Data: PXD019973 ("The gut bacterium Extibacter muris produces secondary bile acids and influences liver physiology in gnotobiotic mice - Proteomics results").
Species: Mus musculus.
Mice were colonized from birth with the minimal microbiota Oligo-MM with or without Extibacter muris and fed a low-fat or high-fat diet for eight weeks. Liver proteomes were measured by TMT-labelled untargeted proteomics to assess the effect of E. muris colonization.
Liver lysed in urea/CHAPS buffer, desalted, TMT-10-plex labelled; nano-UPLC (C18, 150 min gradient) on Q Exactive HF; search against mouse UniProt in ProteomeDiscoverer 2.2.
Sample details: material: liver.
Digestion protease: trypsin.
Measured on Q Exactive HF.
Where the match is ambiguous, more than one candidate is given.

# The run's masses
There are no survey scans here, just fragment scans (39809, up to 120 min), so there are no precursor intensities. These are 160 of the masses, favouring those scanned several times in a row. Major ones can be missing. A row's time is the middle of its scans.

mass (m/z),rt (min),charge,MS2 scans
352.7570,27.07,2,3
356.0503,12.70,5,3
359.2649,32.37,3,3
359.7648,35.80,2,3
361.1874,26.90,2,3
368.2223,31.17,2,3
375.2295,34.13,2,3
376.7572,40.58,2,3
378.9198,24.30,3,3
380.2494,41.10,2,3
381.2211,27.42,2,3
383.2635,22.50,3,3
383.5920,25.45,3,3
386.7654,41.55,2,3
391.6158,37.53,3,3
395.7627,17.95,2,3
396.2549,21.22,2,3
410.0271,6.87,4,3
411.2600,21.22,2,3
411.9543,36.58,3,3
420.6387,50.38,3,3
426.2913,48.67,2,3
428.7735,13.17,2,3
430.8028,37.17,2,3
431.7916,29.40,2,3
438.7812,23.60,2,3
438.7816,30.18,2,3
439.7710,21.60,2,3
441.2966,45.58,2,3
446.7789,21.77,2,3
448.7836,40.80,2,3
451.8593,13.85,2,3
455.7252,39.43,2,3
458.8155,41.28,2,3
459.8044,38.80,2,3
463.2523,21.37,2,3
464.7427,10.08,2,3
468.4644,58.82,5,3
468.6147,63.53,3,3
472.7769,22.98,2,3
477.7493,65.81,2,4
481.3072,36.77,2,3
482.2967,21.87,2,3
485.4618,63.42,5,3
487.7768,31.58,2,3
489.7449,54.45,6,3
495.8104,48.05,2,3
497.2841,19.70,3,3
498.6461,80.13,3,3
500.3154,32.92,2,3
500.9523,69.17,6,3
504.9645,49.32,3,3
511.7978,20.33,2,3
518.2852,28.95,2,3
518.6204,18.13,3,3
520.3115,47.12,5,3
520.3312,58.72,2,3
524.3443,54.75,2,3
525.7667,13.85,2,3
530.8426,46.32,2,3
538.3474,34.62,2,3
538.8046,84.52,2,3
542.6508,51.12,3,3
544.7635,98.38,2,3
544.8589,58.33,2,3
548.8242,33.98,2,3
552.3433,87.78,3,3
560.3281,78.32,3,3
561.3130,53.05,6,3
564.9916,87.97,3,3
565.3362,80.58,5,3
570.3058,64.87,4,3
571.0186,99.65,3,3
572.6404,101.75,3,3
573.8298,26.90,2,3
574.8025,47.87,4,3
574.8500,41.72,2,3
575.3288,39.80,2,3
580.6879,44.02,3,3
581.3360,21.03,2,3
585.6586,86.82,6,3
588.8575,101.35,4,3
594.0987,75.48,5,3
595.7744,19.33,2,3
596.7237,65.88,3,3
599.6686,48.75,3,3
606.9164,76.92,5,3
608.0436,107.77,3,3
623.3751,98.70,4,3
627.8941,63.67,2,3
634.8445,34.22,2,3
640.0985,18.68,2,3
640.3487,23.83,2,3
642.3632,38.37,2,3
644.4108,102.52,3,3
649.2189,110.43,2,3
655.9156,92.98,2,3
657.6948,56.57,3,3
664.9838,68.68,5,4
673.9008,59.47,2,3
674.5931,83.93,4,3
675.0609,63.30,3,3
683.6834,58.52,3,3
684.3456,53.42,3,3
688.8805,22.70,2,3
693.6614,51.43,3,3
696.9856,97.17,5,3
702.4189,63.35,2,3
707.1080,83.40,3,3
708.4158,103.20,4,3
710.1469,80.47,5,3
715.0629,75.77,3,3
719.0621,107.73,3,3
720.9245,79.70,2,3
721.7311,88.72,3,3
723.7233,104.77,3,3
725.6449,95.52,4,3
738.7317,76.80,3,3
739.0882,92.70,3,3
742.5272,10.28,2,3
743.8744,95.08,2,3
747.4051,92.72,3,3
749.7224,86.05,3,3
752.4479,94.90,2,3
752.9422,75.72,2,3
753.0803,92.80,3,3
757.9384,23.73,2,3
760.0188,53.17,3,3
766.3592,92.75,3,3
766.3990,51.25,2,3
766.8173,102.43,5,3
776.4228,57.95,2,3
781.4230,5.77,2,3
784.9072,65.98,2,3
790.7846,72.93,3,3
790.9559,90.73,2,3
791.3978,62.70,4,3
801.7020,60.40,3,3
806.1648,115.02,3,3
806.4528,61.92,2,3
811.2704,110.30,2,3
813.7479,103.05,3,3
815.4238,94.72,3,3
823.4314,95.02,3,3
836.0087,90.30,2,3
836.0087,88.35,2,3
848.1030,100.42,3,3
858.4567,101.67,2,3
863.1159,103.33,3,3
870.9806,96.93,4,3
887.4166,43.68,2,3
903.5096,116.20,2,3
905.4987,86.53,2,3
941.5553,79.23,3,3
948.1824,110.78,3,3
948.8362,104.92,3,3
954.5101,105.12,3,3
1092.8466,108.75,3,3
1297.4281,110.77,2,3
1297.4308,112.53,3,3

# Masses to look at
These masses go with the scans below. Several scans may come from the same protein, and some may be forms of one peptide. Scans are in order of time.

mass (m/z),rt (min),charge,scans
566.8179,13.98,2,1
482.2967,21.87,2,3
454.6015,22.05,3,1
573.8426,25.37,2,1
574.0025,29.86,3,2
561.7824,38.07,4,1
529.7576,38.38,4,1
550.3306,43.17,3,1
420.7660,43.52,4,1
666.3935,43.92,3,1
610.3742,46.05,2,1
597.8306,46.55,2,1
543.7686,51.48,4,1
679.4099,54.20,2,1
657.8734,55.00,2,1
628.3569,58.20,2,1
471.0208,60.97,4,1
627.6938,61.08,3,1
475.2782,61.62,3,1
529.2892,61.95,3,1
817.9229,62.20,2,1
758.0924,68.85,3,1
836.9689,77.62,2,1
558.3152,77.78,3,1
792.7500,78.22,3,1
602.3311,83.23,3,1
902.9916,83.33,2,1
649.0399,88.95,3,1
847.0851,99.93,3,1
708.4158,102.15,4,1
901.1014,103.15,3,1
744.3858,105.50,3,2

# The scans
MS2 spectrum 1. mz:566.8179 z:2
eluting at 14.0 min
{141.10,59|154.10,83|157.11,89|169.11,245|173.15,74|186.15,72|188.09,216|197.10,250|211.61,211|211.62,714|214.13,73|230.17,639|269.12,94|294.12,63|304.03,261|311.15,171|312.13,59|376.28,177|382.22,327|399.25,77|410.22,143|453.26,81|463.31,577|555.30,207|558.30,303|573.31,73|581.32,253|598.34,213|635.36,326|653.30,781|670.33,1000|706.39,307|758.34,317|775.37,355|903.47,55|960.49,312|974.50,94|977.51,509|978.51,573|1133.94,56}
Possible sequences: {"RGNVAGDSK[TMT6plex]": 0.99}
Source protein: Elongation factor 1-alpha 1 (Eef1a1, P10126)
Matched peaks:
| m/z | ion |
|---|---|
| 670.33 | b_7 |
| 653.30 | b_7-NH3 |
| 230.17 | cleaved tag |
| 463.31 | y_2 |
| 635.36 | y_4 |
| 706.39 | y_5 |
| 558.30 | precursor-NH3^2 |
| 197.10 | b_2-NH3 |
| 555.30 | b_6 |
| 376.28 | y_1 |
| 311.15 | b_3-NH3 |
| 410.22 | b_4-NH3 |
| 214.13 | b_2 |

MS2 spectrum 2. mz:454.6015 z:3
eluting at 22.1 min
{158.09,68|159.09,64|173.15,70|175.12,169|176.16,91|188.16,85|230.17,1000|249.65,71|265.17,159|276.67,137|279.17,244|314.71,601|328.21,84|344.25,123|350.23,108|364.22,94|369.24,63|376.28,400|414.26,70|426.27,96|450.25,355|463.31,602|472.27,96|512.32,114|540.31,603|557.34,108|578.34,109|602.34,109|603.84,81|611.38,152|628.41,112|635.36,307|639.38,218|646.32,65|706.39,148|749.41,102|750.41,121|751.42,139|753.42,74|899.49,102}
Against scan 1, this peptide measures about 229.16 Da heavier. Shared peaks include that scan's y_1, y_2, y_4 and y_5. Shifted by that mass: scan 1's b_7 to 899.49.
Possible sequences: {"[TMT6plex]-RGNVAGDSK[TMT6plex]": 0.99}
Source protein: Elongation factor 1-alpha 1 (Eef1a1, P10126)
Matched peaks:
| m/z | ion |
|---|---|
| 230.17 | cleaved tag |
| 540.31 | b_3-NH3 |
| 463.31 | y_2 |
| 376.28 | y_1 |
| 450.25 | b_7^2 |
| 635.36 | y_4 |
| 279.17 | b_3^2 |
| 639.38 | b_4-NH3 |
| 706.39 | y_5 |
| 578.34 | y_3 |
| 557.34 | b_3 |
| 899.49 | b_7 |
| 426.27 | b_2-NH3 |
| 364.22 | b_5^2 |

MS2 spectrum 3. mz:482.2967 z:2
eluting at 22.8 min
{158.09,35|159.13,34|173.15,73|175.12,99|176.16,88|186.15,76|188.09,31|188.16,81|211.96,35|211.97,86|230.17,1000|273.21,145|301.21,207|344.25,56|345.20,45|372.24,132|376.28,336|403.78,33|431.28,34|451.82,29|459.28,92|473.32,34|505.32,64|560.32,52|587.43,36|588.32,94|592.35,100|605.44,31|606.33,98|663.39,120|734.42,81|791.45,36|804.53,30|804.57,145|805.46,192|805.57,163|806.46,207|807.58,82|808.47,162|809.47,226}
Possible sequences: unidentified

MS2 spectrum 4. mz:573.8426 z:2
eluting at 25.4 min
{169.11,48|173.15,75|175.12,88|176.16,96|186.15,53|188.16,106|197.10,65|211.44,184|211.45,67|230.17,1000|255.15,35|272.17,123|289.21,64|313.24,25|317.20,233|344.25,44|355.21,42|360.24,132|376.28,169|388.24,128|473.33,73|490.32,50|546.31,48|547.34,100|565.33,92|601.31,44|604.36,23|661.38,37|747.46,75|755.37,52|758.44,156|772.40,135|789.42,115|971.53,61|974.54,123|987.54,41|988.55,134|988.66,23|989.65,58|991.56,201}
Possible sequences: {"[TMT6plex]-SAPGGGNK[TMT6plex] isolated at M+1": 0.90}
Source protein: Nucleophosmin (Npm1, Q61937)
Matched peaks:
| m/z | ion |
|---|---|
| 230.17 | cleaved tag |
| 317.20 | b_1 |
| 376.28 | y_1 |
| 758.44 | y_6 |
| 360.24 | a_2 |
| 388.24 | b_2 |
| 547.34 | y_3 |
| 289.21 | a_1 |
| 490.32 | y_2 |
| 661.38 | y_5 |
| 604.36 | y_4 |

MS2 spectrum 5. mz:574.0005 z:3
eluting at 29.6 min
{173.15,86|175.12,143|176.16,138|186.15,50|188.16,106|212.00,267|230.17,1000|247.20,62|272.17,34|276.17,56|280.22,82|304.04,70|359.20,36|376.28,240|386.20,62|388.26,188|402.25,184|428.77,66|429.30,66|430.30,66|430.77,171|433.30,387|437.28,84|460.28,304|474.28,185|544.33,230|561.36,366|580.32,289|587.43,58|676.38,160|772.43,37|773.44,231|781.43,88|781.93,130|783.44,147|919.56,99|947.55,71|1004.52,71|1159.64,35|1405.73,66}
Possible sequences: {"[TMT6plex]-K[TMT6plex]SDASAVMSPLR": 0.90}
Source protein: DENN domain-containing protein 5A (Dennd5a, Q6PAL8)
Matched peaks:
| m/z | ion |
|---|---|
| 230.17 | cleaved tag |
| 773.44 | y_7 |
| 474.28 | b_5^2 |
| 430.77 | b_4^2 |
| 175.12 | y_1 |
| 919.56 | a_5 |
| 947.55 | b_5 |
| 587.43 | b_1 |

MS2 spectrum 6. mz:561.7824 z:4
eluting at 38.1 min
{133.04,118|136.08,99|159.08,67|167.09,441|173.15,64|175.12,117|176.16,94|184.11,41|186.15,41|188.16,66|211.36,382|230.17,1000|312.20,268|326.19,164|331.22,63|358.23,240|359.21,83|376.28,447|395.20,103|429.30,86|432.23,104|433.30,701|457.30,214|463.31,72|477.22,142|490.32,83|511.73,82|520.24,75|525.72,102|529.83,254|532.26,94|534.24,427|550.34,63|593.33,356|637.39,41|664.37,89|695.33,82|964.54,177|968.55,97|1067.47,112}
Possible sequences: {"TGVHHYSGNNIELGTAC[Carbamidomethyl]GK[TMT6plex]": 0.99}
Source protein: Large ribosomal subunit protein eL30 (Rpl30, P62889)
Matched peaks:
| m/z | ion |
|---|---|
| 230.17 | cleaved tag |
| 433.30 | y_2 |
| 376.28 | y_1 |
| 534.24 | b_10^2 |
| 593.33 | y_3 |
| 477.22 | b_9^2 |
| 133.04 | immonium C(cam) |
| 1067.47 | b_10 |
| 395.20 | b_4 |
| 525.72 | b_10-NH3^2 |
| 136.08 | immonium Y |
| 532.26 | b_5 |
| 664.37 | y_4 |
| 695.33 | b_6 |
| 159.08 | b_2 |

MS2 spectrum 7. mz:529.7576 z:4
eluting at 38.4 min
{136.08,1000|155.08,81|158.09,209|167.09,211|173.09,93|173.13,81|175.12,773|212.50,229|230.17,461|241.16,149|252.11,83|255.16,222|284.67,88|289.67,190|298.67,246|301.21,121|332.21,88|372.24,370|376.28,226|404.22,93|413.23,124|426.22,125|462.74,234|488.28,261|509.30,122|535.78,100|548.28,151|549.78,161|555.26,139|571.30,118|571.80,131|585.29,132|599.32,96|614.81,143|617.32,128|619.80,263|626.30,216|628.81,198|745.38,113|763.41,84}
Possible sequences: {"[TMT6plex]-YRPYDSSASAYAENHR": 0.99}
Source protein: Protein transport protein Sec16A (Sec16a, E9QAT4)
Matched peaks:
| m/z | ion |
|---|---|
| 136.08 | immonium Y |
| 175.12 | y_1 |
| 230.17 | cleaved tag |
| 619.80 | b_9-H2O^2 |
| 462.74 | b_5^2 |
| 626.30 | y_5 |
| 158.09 | y_1-NH3 |
| 628.81 | b_9^2 |
| 549.78 | b_7^2 |
| 555.26 | y_4 |
| 585.29 | b_8^2 |
| 426.22 | y_3 |
| 252.11 | int NH |

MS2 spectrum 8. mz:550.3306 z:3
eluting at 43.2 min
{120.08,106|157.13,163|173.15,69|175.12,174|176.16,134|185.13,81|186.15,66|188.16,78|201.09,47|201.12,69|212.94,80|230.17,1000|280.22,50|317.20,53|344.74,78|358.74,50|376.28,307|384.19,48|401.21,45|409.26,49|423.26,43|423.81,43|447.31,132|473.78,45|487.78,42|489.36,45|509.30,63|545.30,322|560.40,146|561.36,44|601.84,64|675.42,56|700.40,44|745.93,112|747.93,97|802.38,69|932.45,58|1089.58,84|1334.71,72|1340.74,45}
Possible sequences: {"[TMT6plex]-K[TMT6plex]EEEDLAK[TMT6plex]": 0.99}
Source protein: Signal transducing adapter molecule 1 (Stam, P70297)
Matched peaks:
| m/z | ion |
|---|---|
| 230.17 | cleaved tag |
| 545.30 | b_5^2 |
| 376.28 | y_1 |
| 560.40 | y_3 |
| 447.31 | y_2 |
| 1089.58 | b_5 |
| 601.84 | b_6^2 |
| 675.42 | y_4 |
| 358.74 | b_2^2 |
| 423.26 | b_3^2 |
| 487.78 | b_4^2 |

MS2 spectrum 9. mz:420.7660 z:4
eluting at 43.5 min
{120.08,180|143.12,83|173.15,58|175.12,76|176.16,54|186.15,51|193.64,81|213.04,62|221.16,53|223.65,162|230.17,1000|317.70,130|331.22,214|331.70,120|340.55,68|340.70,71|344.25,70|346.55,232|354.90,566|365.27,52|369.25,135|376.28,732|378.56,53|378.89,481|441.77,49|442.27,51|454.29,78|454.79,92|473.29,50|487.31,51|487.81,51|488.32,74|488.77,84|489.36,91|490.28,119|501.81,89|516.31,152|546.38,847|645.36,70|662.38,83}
Possible sequences: {"[TMT6plex]-RFEK[TMT6plex]N[Deamidated]GIK[TMT6plex]": 0.99}
Source protein: Uricase (Uox, P25688)
Matched peaks:
| m/z | ion |
|---|---|
| 230.17 | cleaved tag |
| 546.38 | y_3 |
| 376.28 | y_1 |
| 378.89 | b_5^3 |
| 120.08 | immonium F |
| 516.31 | b_2-NH3 |
| 331.70 | b_3^2 |
| 489.36 | y_2 |
| 501.81 | b_4-NH3^2 |
| 662.38 | b_3 |
| 193.64 | b_1^2 |
| 645.36 | b_3-NH3 |
| 340.55 | b_4^3 |
| 487.31 | int EK[TMT6plex] |
| 473.29 | int K[TMT6plex]N[Deamidated] |

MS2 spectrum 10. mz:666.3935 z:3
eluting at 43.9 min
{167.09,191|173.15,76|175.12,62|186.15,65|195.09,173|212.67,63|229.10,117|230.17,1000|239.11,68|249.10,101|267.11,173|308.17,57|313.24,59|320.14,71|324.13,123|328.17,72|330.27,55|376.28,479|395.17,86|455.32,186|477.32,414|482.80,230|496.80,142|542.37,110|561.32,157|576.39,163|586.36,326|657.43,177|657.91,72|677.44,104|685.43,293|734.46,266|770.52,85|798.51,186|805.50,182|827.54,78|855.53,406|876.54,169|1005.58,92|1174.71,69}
Possible sequences: {"K[TMT6plex]PMVLGHEAAGTVTK[TMT6plex]": 0.95}
Source protein: Sorbitol dehydrogenase (Sord, Q64442)
Matched peaks:
| m/z | ion |
|---|---|
| 230.17 | cleaved tag |
| 376.28 | y_1 |
| 477.32 | y_2 |
| 855.53 | b_6 |
| 586.36 | b_3 |
| 685.43 | b_4 |
| 734.46 | y_5 |
| 167.09 | int GH-CO |
| 455.32 | b_2 |
| 798.51 | b_5 |
| 805.50 | y_6 |
| 657.43 | a_4 |
| 267.11 | int HE |
| 195.09 | int GH |
| 876.54 | y_7 |
| 576.39 | y_3 |
| 561.32 | b_8^2 |
| 496.80 | b_7^2 |
| 324.13 | int GHE |
| 229.10 | int PM |
| 677.44 | y_4 |
| 249.10 | int HE-H2O |
| 1005.58 | y_8 |
| 395.17 | int GHEA |
| 770.52 | a_5 |
| 827.54 | a_6 |
| 328.17 | int PMV |
| 239.11 | int HE-CO |
| 308.17 | int LGH |
| 330.27 | a_1 |

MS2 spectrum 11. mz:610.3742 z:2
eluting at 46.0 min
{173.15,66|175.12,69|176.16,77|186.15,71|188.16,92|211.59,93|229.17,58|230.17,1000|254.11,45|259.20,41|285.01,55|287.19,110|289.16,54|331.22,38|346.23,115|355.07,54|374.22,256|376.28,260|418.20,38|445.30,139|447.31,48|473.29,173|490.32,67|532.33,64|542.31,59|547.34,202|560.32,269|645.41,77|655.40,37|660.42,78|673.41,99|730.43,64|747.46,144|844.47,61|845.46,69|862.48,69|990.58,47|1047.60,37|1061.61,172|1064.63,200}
Possible sequences: {"[TMT6plex]-GSVSLGNK[TMT6plex]": 0.99}
Source protein: Sorbitol dehydrogenase (Sord, Q64442)
Matched peaks:
| m/z | ion |
|---|---|
| 230.17 | cleaved tag |
| 560.32 | b_4 |
| 376.28 | y_1 |
| 374.22 | b_2 |
| 547.34 | y_3 |
| 473.29 | b_3 |
| 747.46 | y_5 |
| 445.30 | a_3 |
| 346.23 | a_2 |
| 287.19 | b_1 |
| 673.41 | b_5 |
| 660.42 | y_4 |
| 645.41 | a_5 |
| 490.32 | y_2 |
| 532.33 | a_4 |
| 730.43 | b_6 |
| 844.47 | b_7 |
| 542.31 | b_4-H2O |
| 259.20 | a_1 |
| 655.40 | b_5-H2O |

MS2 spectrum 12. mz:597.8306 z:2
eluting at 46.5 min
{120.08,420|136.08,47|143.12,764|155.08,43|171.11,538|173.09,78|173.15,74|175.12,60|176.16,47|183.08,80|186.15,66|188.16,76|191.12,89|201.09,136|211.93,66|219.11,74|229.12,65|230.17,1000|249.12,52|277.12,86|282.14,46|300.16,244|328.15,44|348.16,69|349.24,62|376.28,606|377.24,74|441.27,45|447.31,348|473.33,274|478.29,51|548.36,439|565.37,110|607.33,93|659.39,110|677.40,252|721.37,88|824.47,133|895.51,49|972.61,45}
Possible sequences: {"AVEAFETAK[TMT6plex]": 0.99}
Source protein: Sorbitol dehydrogenase (Sord, Q64442)
Matched peaks:
| m/z | ion |
|---|---|
| 230.17 | cleaved tag |
| 143.12 | a_2 |
| 376.28 | y_1 |
| 171.11 | b_2 |
| 548.36 | y_3 |
| 120.08 | immonium F |
| 447.31 | y_2 |
| 677.40 | y_4 |
| 300.16 | b_3 |
| 201.09 | int EA |
| 824.47 | y_5 |
| 659.39 | y_4-H2O |
| 191.12 | int AF-CO |
| 277.12 | int FE |
| 183.08 | int EA-H2O |
| 173.09 | int TA |
| 219.11 | int AF |
| 348.16 | int EAF |
| 229.12 | int VE |
| 249.12 | int FE-CO |
| 895.51 | y_6 |
| 282.14 | b_3-H2O |
| 155.08 | int TA-H2O |

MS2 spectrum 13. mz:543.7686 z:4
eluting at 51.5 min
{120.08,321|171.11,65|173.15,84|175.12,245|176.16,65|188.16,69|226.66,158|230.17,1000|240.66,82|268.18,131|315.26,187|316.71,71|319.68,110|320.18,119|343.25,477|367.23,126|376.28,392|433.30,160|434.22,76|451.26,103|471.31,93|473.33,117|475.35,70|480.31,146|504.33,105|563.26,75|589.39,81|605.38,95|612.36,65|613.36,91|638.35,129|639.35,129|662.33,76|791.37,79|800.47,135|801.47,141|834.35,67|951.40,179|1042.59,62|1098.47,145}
Possible sequences: {"[TMT6plex]-IHTPTGTHFC[Carbamidomethyl]EVEQMR": 0.99}
Source protein: Uricase (Uox, P25688)
Matched peaks:
| m/z | ion |
|---|---|
| 230.17 | cleaved tag |
| 343.25 | b_1 |
| 120.08 | immonium F |
| 175.12 | y_1 |
| 315.26 | a_1 |
| 951.40 | y_7 |
| 480.31 | b_2 |
| 1098.47 | y_8 |
| 240.66 | b_2^2 |
| 791.37 | y_6 |
| 662.33 | y_5 |
| 434.22 | y_3 |
| 563.26 | y_4 |

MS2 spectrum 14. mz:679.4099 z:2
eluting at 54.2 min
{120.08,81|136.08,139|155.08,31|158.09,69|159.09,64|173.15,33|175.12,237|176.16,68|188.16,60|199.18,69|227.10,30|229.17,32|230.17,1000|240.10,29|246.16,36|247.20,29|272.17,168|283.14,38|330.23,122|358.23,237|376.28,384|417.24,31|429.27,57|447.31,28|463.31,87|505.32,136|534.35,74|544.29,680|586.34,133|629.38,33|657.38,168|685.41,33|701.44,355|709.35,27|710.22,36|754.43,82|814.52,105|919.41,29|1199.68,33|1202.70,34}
Possible sequences: {"[TMT6plex]-QADLPVEK[TMT6plex]": 0.99}
Source protein: Intracellular hyaluronan-binding protein 4 (Habp4, Q9JKS5)
Matched peaks:
| m/z | ion |
|---|---|
| 230.17 | cleaved tag |
| 544.29 | b_3 |
| 376.28 | y_1 |
| 701.44 | y_4 |
| 358.23 | b_1 |
| 657.38 | b_4 |
| 505.32 | y_2 |
| 330.23 | a_1 |
| 814.52 | y_5 |
| 754.43 | b_5 |
| 429.27 | b_2 |
| 629.38 | a_4 |

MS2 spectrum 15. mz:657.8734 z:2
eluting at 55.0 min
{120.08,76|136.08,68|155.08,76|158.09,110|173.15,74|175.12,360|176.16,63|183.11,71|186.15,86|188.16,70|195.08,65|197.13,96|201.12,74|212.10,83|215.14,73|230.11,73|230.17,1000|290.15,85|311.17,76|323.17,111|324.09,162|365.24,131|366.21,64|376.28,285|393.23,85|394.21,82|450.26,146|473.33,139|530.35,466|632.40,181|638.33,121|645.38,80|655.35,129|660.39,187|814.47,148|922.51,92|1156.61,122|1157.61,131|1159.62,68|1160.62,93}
Possible sequences: {"[TMT6plex]-YGPLPGPAASR": 0.99}
Source protein: Protein transport protein Sec16A (Sec16a, E9QAT4)
Matched peaks:
| m/z | ion |
|---|---|
| 230.17 | cleaved tag |
| 175.12 | y_1 |
| 660.39 | b_4 |
| 632.40 | a_4 |
| 814.47 | b_6 |
| 450.26 | b_2 |
| 365.24 | a_1 |
| 655.35 | y_7 |
| 638.33 | y_7-NH3 |
| 323.17 | int PGPA |
| 158.09 | y_1-NH3 |
| 922.51 | y_10 |
| 393.23 | b_1 |
| 212.10 | int AAS-H2O |
| 394.21 | int PGPAA |
| 230.11 | int AAS |
| 136.08 | immonium Y |

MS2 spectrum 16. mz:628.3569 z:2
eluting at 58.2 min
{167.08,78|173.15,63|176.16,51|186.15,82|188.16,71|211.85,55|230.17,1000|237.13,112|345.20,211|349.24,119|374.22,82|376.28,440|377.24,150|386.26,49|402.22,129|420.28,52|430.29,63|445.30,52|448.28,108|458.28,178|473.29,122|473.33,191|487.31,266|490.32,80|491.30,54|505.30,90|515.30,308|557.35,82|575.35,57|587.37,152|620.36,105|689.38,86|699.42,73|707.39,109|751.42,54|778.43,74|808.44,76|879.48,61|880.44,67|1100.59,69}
Possible sequences: {"[TMT6plex]-FAGPYDK[TMT6plex]": 0.99}
Source protein: Uricase (Uox, P25688)
Matched peaks:
| m/z | ion |
|---|---|
| 230.17 | cleaved tag |
| 376.28 | y_1 |
| 377.24 | b_1 |
| 473.29 | y_2-H2O |
| 349.24 | a_1 |
| 448.28 | b_2 |
| 505.30 | b_3 |
| 808.44 | y_5 |
| 880.44 | b_6 |
| 879.48 | y_6 |
| 491.30 | y_2 |
| 751.42 | y_4 |
| 420.28 | a_2 |

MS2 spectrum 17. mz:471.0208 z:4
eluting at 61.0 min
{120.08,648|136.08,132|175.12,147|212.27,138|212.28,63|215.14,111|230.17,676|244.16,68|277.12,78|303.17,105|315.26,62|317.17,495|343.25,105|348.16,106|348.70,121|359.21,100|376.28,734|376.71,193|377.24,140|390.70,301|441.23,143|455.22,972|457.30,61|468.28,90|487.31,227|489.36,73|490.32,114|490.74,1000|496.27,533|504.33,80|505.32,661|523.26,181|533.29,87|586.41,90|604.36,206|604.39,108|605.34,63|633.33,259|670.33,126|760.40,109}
Possible sequences: {"[TMT6plex]-EHHFEAIALVEK[TMT6plex]": 0.99}
Source protein: Aflatoxin B1 aldehyde reductase member 2 (Akr7a2, Q8CG76)
Matched peaks:
| m/z | ion |
|---|---|
| 490.74 | b_6^2 |
| 455.22 | b_5^2 |
| 376.28 | y_1 |
| 230.17 | cleaved tag |
| 505.32 | y_2 |
| 120.08 | immonium F |
| 496.27 | b_2 |
| 317.17 | b_3^2 |
| 390.70 | b_4^2 |
| 633.33 | b_3 |
| 487.31 | y_2-H2O |
| 604.39 | y_3 |
| 348.16 | int FEA |
| 359.21 | b_1 |
| 468.28 | a_2 |
| 277.12 | int FE |
| 244.16 | y_2-H2O^2 |
| 605.34 | a_3 |

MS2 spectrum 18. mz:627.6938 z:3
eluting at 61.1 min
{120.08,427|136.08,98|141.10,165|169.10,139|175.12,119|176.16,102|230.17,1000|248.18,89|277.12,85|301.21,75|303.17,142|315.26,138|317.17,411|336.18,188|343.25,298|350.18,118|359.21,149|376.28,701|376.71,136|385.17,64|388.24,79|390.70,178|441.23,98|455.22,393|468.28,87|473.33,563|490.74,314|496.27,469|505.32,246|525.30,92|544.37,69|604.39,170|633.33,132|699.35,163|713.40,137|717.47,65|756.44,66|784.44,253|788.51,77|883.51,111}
Same neutral mass as scan 17, at another charge and at about the same time. The peaks in common include scan 17's b_3, b_3^2, b_4^2, b_5^2, b_6^2, y_1, y_2 and y_3.
Possible sequences: {"[TMT6plex]-EHHFEAIALVEK[TMT6plex]": 0.99}
Source protein: Aflatoxin B1 aldehyde reductase member 2 (Akr7a2, Q8CG76)
Matched peaks:
| m/z | ion |
|---|---|
| 230.17 | cleaved tag |
| 376.28 | y_1 |
| 496.27 | b_2 |
| 120.08 | immonium F |
| 317.17 | b_3^2 |
| 455.22 | b_5^2 |
| 490.74 | b_6^2 |
| 505.32 | y_2 |
| 390.70 | b_4^2 |
| 604.39 | y_3 |
| 359.21 | b_1 |
| 633.33 | b_3 |
| 468.28 | a_2 |
| 277.12 | int FE |
| 788.51 | y_5 |
| 717.47 | y_4 |

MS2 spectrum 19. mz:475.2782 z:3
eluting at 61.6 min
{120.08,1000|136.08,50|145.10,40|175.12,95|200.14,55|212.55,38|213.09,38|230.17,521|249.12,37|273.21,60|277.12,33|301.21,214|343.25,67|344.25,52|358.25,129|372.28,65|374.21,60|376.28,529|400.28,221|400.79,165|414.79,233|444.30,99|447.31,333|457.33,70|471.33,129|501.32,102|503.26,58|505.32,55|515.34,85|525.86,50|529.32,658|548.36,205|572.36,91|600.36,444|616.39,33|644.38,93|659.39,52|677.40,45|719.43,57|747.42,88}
Relative to scan 12, the neutral mass is about 229.17 Da heavier. Shared peaks include scan 12's y_1, y_2, y_3 and y_4. Moved by the same mass: scan 12's b_2 to 400.28, b_3 to 529.32.
Possible sequences: {"[TMT6plex]-AVEAFETAK[TMT6plex]": 0.99}
Source protein: Sorbitol dehydrogenase (Sord, Q64442)
Matched peaks:
| m/z | ion |
|---|---|
| 120.08 | immonium F |
| 529.32 | b_3 |
| 376.28 | y_1 |
| 230.17 | cleaved tag |
| 600.36 | b_4 |
| 447.31 | y_2 |
| 400.28 | b_2 |
| 301.21 | b_1 |
| 548.36 | y_3 |
| 501.32 | a_3 |
| 572.36 | a_4 |
| 747.42 | b_5 |
| 372.28 | a_2 |
| 273.21 | a_1 |
| 719.43 | a_5 |
| 659.39 | y_4-H2O |
| 677.40 | y_4 |
| 249.12 | int FE-CO |
| 277.12 | int FE |

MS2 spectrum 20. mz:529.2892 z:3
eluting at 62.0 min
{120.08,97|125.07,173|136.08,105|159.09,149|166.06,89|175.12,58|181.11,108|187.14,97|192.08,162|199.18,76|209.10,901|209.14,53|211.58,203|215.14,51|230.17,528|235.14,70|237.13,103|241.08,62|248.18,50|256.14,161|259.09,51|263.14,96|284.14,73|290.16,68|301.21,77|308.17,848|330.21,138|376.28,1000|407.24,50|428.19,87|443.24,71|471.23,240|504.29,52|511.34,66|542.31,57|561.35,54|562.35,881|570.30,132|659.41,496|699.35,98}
Possible sequences: {"AHVYVEEVPWK[TMT6plex]": 0.99}
Source protein: Uricase (Uox, P25688)
Matched peaks:
| m/z | ion |
|---|---|
| 376.28 | y_1 |
| 209.10 | b_2 |
| 562.35 | y_2 |
| 308.17 | b_3 |
| 230.17 | cleaved tag |
| 659.41 | y_3 |
| 471.23 | b_4 |
| 256.14 | int PW-CO |
| 159.09 | immonium W |
| 330.21 | y_3^2 |
| 570.30 | b_5 |
| 181.11 | a_2 |
| 136.08 | immonium Y |
| 237.13 | int HV |
| 699.35 | b_6 |
| 263.14 | int VY |
| 284.14 | int PW |
| 443.24 | a_4 |
| 235.14 | int VY-CO |
| 290.16 | b_3-H2O |
| 241.08 | int EE-H2O |
| 542.31 | a_5 |
| 209.14 | int HV-CO |
| 259.09 | int EE |

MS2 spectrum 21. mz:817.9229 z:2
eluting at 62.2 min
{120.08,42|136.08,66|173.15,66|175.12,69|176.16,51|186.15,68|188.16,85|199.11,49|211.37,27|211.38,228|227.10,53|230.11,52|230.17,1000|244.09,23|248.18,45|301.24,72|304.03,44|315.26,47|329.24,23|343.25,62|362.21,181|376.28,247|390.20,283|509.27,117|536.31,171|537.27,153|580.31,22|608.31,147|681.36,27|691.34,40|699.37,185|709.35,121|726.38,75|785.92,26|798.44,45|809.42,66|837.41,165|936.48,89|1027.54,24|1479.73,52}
Possible sequences: {"[TMT6plex]-C[Carbamidomethyl]FATQVYC[Carbamidomethyl]K[TMT6plex]": 0.99}
Source protein: Uricase (Uox, P25688)
Matched peaks:
| m/z | ion |
|---|---|
| 230.17 | cleaved tag |
| 390.20 | b_1 |
| 376.28 | y_1 |
| 699.37 | y_3 |
| 362.21 | a_1 |
| 536.31 | y_2 |
| 837.41 | b_5 |
| 537.27 | b_2 |
| 608.31 | b_3 |
| 709.35 | b_4 |
| 509.27 | a_2 |
| 936.48 | b_6 |
| 809.42 | precursor-NH3^2 |
| 136.08 | immonium Y |
| 230.11 | int TQ |
| 798.44 | y_4 |
| 120.08 | immonium F |
| 691.34 | b_4-H2O |
| 681.36 | y_3-H2O |
| 1027.54 | y_6 |
| 580.31 | a_3 |

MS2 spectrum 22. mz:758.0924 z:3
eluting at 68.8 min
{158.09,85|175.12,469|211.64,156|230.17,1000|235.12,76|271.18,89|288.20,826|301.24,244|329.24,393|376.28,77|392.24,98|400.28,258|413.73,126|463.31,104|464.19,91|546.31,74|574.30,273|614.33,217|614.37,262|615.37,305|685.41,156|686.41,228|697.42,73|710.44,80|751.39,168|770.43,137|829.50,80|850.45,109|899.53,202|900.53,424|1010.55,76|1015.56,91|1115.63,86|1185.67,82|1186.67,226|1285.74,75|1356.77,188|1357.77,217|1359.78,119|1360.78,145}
Possible sequences: {"[Acetyl]-AAPAK[TMT6plex]GENLSLVVHGPGDIR": 0.90}
Source protein: Sorbitol dehydrogenase (Sord, Q64442)
Matched peaks:
| m/z | ion |
|---|---|
| 230.17 | cleaved tag |
| 288.20 | y_2 |
| 175.12 | y_1 |
| 614.33 | y_6 |
| 751.39 | y_7 |
| 850.45 | y_8 |
| 271.18 | y_2-NH3 |
| 158.09 | y_1-NH3 |
| 710.44 | b_5 |
| 1010.55 | b_8 |

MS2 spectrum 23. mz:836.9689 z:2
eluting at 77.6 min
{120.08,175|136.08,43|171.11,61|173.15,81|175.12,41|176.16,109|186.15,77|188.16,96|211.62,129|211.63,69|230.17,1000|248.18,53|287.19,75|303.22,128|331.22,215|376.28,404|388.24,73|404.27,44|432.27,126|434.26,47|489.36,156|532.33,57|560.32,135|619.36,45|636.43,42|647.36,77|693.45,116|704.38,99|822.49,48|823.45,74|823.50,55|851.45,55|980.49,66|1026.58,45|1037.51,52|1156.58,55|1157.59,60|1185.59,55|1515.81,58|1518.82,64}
Possible sequences: {"[TMT6plex]-TTQSGFEGFLK[TMT6plex]": 0.99}
Source protein: Uricase (Uox, P25688)
Matched peaks:
| m/z | ion |
|---|---|
| 230.17 | cleaved tag |
| 376.28 | y_1 |
| 331.22 | b_1 |
| 120.08 | immonium F |
| 489.36 | y_2 |
| 560.32 | b_3 |
| 303.22 | a_1 |
| 432.27 | b_2 |
| 693.45 | y_4 |
| 704.38 | b_5 |
| 647.36 | b_4 |
| 823.45 | a_6 |
| 980.49 | b_7 |
| 532.33 | a_3 |
| 851.45 | b_6 |
| 1037.51 | b_8 |
| 822.49 | y_5 |
| 1026.58 | y_7 |
| 619.36 | a_4 |
| 404.27 | a_2 |
| 636.43 | y_3 |

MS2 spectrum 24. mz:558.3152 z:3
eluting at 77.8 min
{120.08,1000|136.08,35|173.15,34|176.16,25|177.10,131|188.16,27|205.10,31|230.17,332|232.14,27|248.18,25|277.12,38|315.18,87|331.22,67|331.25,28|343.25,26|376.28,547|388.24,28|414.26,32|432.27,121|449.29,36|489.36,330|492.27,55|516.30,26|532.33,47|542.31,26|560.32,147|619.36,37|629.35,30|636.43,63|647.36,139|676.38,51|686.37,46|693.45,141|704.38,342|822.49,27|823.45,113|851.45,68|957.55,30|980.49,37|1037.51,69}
Same neutral mass as scan 23, in a different charge state and at about the same time. Shared peaks include that scan's b_6, b_7, b_8, y_1, y_2, y_3, y_4 and y_5.
Possible sequences: {"[TMT6plex]-TTQSGFEGFLK[TMT6plex]": 0.99}
Source protein: Uricase (Uox, P25688)
Matched peaks:
| m/z | ion |
|---|---|
| 120.08 | immonium F |
| 376.28 | y_1 |
| 704.38 | b_5 |
| 230.17 | cleaved tag |
| 489.36 | y_2 |
| 560.32 | b_3 |
| 693.45 | y_4 |
| 647.36 | b_4 |
| 177.10 | int GF-CO |
| 432.27 | b_2 |
| 823.45 | a_6 |
| 1037.51 | b_8 |
| 851.45 | b_6 |
| 331.22 | b_1 |
| 636.43 | y_3 |
| 676.38 | a_5 |
| 532.33 | a_3 |
| 686.37 | b_5-H2O |
| 277.12 | int FE |
| 619.36 | a_4 |
| 980.49 | b_7 |
| 414.26 | b_2-H2O |
| 205.10 | int GF |
| 629.35 | b_4-H2O |
| 822.49 | y_5 |
| 542.31 | b_3-H2O |

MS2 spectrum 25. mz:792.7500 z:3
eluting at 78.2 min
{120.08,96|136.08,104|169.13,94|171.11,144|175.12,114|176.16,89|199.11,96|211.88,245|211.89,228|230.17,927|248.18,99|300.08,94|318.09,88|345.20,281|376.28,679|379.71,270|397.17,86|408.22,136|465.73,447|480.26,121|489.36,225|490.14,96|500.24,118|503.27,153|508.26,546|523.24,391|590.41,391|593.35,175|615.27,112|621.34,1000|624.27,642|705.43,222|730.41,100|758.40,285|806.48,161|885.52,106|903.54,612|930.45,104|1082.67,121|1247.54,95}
Possible sequences: {"[TMT6plex]-DYLHGDN[Deamidated]SDIIPTDTIK[TMT6plex]": 0.99}
Source protein: Uricase (Uox, P25688)
Matched peaks:
| m/z | ion |
|---|---|
| 621.34 | b_3 |
| 230.17 | cleaved tag |
| 376.28 | y_1 |
| 624.27 | b_9^2 |
| 903.54 | y_6 |
| 508.26 | b_2 |
| 465.73 | b_6^2 |
| 590.41 | y_3 |
| 523.24 | b_7^2 |
| 758.40 | b_4 |
| 345.20 | b_1 |
| 379.71 | b_4^2 |
| 489.36 | y_2 |
| 705.43 | y_4 |
| 593.35 | a_3 |
| 806.48 | y_5 |
| 171.11 | int PT-CO |
| 408.22 | b_5^2 |
| 480.26 | a_2 |
| 615.27 | b_9-H2O^2 |
| 885.52 | y_6-H2O |
| 136.08 | immonium Y |
| 930.45 | b_6 |
| 730.41 | a_4 |
| 199.11 | int PT |
| 1247.54 | b_9 |
| 300.08 | int DN[Deamidated]S-H2O |
| 318.09 | int DN[Deamidated]S |

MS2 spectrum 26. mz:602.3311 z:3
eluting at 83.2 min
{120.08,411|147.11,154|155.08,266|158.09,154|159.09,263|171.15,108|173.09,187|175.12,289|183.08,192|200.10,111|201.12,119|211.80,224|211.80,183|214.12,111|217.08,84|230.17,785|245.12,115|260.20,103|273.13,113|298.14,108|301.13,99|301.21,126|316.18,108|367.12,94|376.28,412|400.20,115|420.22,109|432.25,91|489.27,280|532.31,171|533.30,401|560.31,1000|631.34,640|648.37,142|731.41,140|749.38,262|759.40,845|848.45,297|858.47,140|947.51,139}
Possible sequences: {"[TMT6plex]-AMGAAQVVVTDLSASR": 0.99}
Source protein: Sorbitol dehydrogenase (Sord, Q64442)
Matched peaks:
| m/z | ion |
|---|---|
| 560.31 | b_4 |
| 759.40 | b_6 |
| 230.17 | cleaved tag |
| 631.34 | b_5 |
| 533.30 | y_5 |
| 848.45 | y_8 |
| 175.12 | y_1 |
| 489.27 | b_3 |
| 749.38 | y_7 |
| 532.31 | a_4 |
| 158.09 | y_1-NH3 |
| 731.41 | a_6 |
| 858.47 | b_7 |
| 947.51 | y_9 |
| 301.21 | b_1 |
| 201.12 | int VT |
| 245.12 | y_2-NH3 |
| 200.10 | int AQ |
| 420.22 | y_4 |
| 432.25 | b_2 |
| 217.08 | int TD |

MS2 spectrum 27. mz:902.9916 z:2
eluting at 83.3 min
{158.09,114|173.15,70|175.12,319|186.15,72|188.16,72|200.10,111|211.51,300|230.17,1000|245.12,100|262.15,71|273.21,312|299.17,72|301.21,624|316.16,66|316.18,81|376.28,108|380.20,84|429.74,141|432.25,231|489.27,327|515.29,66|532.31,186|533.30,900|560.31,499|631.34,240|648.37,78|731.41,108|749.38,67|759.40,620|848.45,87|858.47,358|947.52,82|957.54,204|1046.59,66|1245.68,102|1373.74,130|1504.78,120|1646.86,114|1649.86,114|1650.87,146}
Same neutral mass as scan 26, in a different charge state and at about the same time. Shared peaks include scan 26's b_5, b_6, b_7, y_1, y_5, y_7, y_8 and y_9.
Possible sequences: {"[TMT6plex]-AMGAAQVVVTDLSASR": 0.99}
Source protein: Sorbitol dehydrogenase (Sord, Q64442)
Matched peaks:
| m/z | ion |
|---|---|
| 230.17 | cleaved tag |
| 533.30 | y_5 |
| 301.21 | b_1 |
| 759.40 | b_6 |
| 560.31 | b_4 |
| 858.47 | b_7 |
| 489.27 | b_3 |
| 175.12 | y_1 |
| 273.21 | a_1 |
| 631.34 | b_5 |
| 432.25 | b_2 |
| 957.54 | b_8 |
| 532.31 | a_4 |
| 1373.74 | y_14 |
| 1504.78 | y_15 |
| 158.09 | y_1-NH3 |
| 200.10 | int AQ |
| 731.41 | a_6 |
| 1245.68 | y_12 |
| 245.12 | y_2-NH3 |
| 848.45 | y_8 |
| 947.52 | y_9 |
| 299.17 | int AQV |
| 262.15 | y_2 |
| 749.38 | y_7 |
| 515.29 | y_5-H2O |
| 1046.59 | y_10 |
| 316.16 | y_3-NH3 |

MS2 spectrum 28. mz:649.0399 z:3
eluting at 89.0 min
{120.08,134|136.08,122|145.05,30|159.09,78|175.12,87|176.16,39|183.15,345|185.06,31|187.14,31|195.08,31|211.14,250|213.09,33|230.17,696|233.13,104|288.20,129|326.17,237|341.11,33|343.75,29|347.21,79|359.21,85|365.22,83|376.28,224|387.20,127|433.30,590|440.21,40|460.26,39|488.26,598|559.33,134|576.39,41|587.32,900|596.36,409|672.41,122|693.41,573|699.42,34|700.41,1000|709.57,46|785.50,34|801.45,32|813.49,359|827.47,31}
Possible sequences: {"[TMT6plex]-EEVLLPLDNPYGK[TMT6plex]": 0.99}
Source protein: Uricase (Uox, P25688)
Matched peaks:
| m/z | ion |
|---|---|
| 700.41 | b_4 |
| 587.32 | b_3 |
| 230.17 | cleaved tag |
| 488.26 | b_2 |
| 433.30 | y_2 |
| 693.41 | y_4 |
| 596.36 | y_3 |
| 813.49 | b_5 |
| 183.15 | int LP-CO |
| 211.14 | int LP |
| 326.17 | int PLD |
| 376.28 | y_1 |
| 559.33 | a_3 |
| 136.08 | immonium Y |
| 672.41 | a_4 |
| 359.21 | b_1 |
| 347.21 | y_4^2 |
| 440.21 | int PLDN |
| 460.26 | a_2 |
| 785.50 | a_5 |

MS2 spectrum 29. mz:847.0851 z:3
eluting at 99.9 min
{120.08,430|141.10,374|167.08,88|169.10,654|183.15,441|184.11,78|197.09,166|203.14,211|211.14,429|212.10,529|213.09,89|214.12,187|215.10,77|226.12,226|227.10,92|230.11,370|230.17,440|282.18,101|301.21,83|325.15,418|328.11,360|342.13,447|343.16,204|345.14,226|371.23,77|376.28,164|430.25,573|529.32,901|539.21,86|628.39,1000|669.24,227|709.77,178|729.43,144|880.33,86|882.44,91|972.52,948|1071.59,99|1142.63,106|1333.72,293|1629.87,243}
Possible sequences: {"[TMT6plex]-AEVVTQDVAPNPDDPEDFPALA": 0.90}
Source protein: Intracellular hyaluronan-binding protein 4 (Habp4, Q9JKS5)
Matched peaks:
| m/z | ion |
|---|---|
| 628.39 | b_4 |
| 972.52 | b_7 |
| 529.32 | b_3 |
| 430.25 | b_2 |
| 342.13 | int DPE |
| 230.17 | cleaved tag |
| 120.08 | immonium F |
| 328.11 | int PDD |
| 669.24 | int PDDPED |
| 345.14 | int TQD |
| 203.14 | y_2 |
| 343.16 | int QDV |
| 729.43 | b_5 |
| 1142.63 | b_9 |
| 282.18 | int PAL |
| 1071.59 | b_8 |
| 539.21 | int PNPDD |
| 301.21 | b_1 |
| 371.23 | y_4 |

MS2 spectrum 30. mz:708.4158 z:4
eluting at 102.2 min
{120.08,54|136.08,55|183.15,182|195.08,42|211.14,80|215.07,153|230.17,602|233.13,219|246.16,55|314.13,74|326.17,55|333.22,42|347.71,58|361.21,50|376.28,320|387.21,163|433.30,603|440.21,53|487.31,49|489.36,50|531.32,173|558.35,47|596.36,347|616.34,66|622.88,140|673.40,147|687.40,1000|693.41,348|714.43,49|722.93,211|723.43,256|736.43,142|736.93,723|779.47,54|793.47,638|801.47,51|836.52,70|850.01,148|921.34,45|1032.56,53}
Compared with scan 28, the neutral mass is about 885.54 Da heavier. Shared peaks include scan 28's y_1, y_2, y_3 and y_4.
Possible sequences: {"[TMT6plex]-MGLINK[TMT6plex]EEVLLPLDNPYGK[TMT6plex]": 0.99}
Source protein: Uricase (Uox, P25688)
Matched peaks:
| m/z | ion |
|---|---|
| 687.40 | b_8^2 |
| 736.93 | b_9^2 |
| 793.47 | b_10^2 |
| 433.30 | y_2 |
| 230.17 | cleaved tag |
| 693.41 | y_4 |
| 596.36 | y_3 |
| 376.28 | y_1 |
| 183.15 | int LP-CO |
| 531.32 | b_3 |
| 850.01 | b_11^2 |
| 622.88 | b_7^2 |
| 211.14 | int LP |
| 136.08 | immonium Y |
| 326.17 | int PLD |
| 440.21 | int PLDN |
| 361.21 | b_1 |
| 714.43 | int INK[TMT6plex]E |
| 487.31 | int K[TMT6plex]E |
| 558.35 | b_6^2 |
| 333.22 | a_1 |

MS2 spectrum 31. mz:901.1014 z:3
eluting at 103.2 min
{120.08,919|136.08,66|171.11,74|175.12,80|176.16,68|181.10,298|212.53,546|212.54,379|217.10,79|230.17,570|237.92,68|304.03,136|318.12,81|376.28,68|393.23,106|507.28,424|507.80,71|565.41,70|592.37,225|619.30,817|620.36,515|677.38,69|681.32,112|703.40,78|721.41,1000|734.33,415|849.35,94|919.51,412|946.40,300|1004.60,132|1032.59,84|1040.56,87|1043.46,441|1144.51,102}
Possible sequences: {"[TMT6plex]-YNLTPTIFFC[Carbamidomethyl]ATPPDDGNLC[Carbamidomethyl]R": 0.99}
Source protein: Sorbitol dehydrogenase (Sord, Q64442)
Matched peaks:
| m/z | ion |
|---|---|
| 721.41 | b_4 |
| 120.08 | immonium F |
| 619.30 | y_5 |
| 230.17 | cleaved tag |
| 620.36 | b_3 |
| 1043.46 | y_9 |
| 507.28 | b_2 |
| 734.33 | y_6 |
| 919.51 | b_6 |
| 946.40 | y_8 |
| 592.37 | a_3 |
| 1004.60 | a_7 |
| 393.23 | b_1 |
| 1144.51 | y_10 |
| 849.35 | y_7 |
| 1032.59 | b_7 |
| 318.12 | y_2-NH3 |
| 175.12 | y_1 |
| 703.40 | b_4-H2O |
| 136.08 | immonium Y |

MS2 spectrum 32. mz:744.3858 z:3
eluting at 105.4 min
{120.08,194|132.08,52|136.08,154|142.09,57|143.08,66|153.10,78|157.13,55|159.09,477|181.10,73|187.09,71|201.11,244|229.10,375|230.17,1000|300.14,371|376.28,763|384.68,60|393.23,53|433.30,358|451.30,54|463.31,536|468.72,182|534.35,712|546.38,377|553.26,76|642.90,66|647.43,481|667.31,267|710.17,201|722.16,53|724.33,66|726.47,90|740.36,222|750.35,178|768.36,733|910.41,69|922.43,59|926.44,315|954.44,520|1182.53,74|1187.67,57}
Possible sequences: {"[TMT6plex]-YC[Carbamidomethyl]NTWPMAISMLASK[TMT6plex]": 0.99}
Source protein: Sorbitol dehydrogenase (Sord, Q64442)
Matched peaks:
| m/z | ion |
|---|---|
| 230.17 | cleaved tag |
| 376.28 | y_1 |
| 768.36 | b_4 |
| 534.35 | y_3 |
| 463.31 | y_2 |
| 954.44 | b_5 |
| 647.43 | y_4 |
| 159.09 | immonium W |
| 229.10 | int PM |
| 300.14 | int PMA |
| 926.44 | a_5 |
| 667.31 | b_3 |
| 201.11 | int PM-CO |
| 740.36 | a_4 |
| 750.35 | b_4-H2O |
| 136.08 | immonium Y |
| 553.26 | b_2 |
| 1182.53 | b_7 |
| 393.23 | b_1 |

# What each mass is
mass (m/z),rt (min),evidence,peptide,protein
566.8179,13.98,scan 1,RGNVAGDSK[TMT6plex],Eef1a1
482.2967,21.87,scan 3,unknown,-
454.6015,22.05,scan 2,[TMT6plex]-RGNVAGDSK[TMT6plex],Eef1a1
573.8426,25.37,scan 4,[TMT6plex]-SAPGGGNK[TMT6plex] isolated at M+1,Npm1
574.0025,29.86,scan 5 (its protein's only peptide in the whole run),[TMT6plex]-K[TMT6plex]SDASAVMSPLR,Dennd5a (rests on one peptide)
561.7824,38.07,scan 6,TGVHHYSGNNIELGTAC[Carbamidomethyl]GK[TMT6plex],Rpl30
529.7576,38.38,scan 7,[TMT6plex]-YRPYDSSASAYAENHR,Sec16a
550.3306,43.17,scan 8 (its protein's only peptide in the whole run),[TMT6plex]-K[TMT6plex]EEEDLAK[TMT6plex],Stam (rests on one peptide)
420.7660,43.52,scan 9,[TMT6plex]-RFEK[TMT6plex]N[Deamidated]GIK[TMT6plex],Uox
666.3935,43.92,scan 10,K[TMT6plex]PMVLGHEAAGTVTK[TMT6plex],Sord
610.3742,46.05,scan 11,[TMT6plex]-GSVSLGNK[TMT6plex],Sord
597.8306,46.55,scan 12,AVEAFETAK[TMT6plex],Sord
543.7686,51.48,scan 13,[TMT6plex]-IHTPTGTHFC[Carbamidomethyl]EVEQMR,Uox
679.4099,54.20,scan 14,[TMT6plex]-QADLPVEK[TMT6plex],Habp4
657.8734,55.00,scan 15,[TMT6plex]-YGPLPGPAASR,Sec16a
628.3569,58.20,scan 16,[TMT6plex]-FAGPYDK[TMT6plex],Uox
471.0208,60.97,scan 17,[TMT6plex]-EHHFEAIALVEK[TMT6plex],Akr7a2
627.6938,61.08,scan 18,[TMT6plex]-EHHFEAIALVEK[TMT6plex],Akr7a2
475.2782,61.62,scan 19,[TMT6plex]-AVEAFETAK[TMT6plex],Sord
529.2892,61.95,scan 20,AHVYVEEVPWK[TMT6plex],Uox
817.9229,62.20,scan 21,[TMT6plex]-C[Carbamidomethyl]FATQVYC[Carbamidomethyl]K[TMT6plex],Uox
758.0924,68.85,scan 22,[Acetyl]-AAPAK[TMT6plex]GENLSLVVHGPGDIR,Sord
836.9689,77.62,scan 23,[TMT6plex]-TTQSGFEGFLK[TMT6plex],Uox
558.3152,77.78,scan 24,[TMT6plex]-TTQSGFEGFLK[TMT6plex],Uox
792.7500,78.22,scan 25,[TMT6plex]-DYLHGDN[Deamidated]SDIIPTDTIK[TMT6plex],Uox
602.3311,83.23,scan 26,[TMT6plex]-AMGAAQVVVTDLSASR,Sord
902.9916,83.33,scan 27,[TMT6plex]-AMGAAQVVVTDLSASR,Sord
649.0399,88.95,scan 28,[TMT6plex]-EEVLLPLDNPYGK[TMT6plex],Uox
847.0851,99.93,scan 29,[TMT6plex]-AEVVTQDVAPNPDDPEDFPALA,Habp4
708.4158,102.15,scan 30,[TMT6plex]-MGLINK[TMT6plex]EEVLLPLDNPYGK[TMT6plex],Uox
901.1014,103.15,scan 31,[TMT6plex]-YNLTPTIFFC[Carbamidomethyl]ATPPDDGNLC[Carbamidomethyl]R,Sord
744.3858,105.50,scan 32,[TMT6plex]-YC[Carbamidomethyl]NTWPMAISMLASK[TMT6plex],Sord

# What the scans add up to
- Scans 7 and 15: 2 peptides of Protein transport protein Sec16A (Sec16a, E9QAT4). These scans cover residues 504-514 and 1215-1230 of its 2357 residues.
- Scans 9, 13, 16, 20, 21, 23, 24, 25, 28 and 30: 9 peptides of Uricase (Uox, P25688). These scans cover residues 56-72, 108-126, 132-147, 165-175, 188-196, 221-227 and 272-290 of its 303 residues.
- Scans 10, 11, 12, 19, 22, 26, 27, 31 and 32: 7 peptides of Sorbitol dehydrogenase (Sord, Q64442). These scans cover residues 2-21, 64-78, 111-131, 168-175, 194-209, 300-314 and 331-339 of its 357 residues.
- Scans 14 and 29: 2 peptides of Intracellular hyaluronan-binding protein 4 (Habp4, Q9JKS5). These scans cover residues 158-165 and 390-411 of its 411 residues.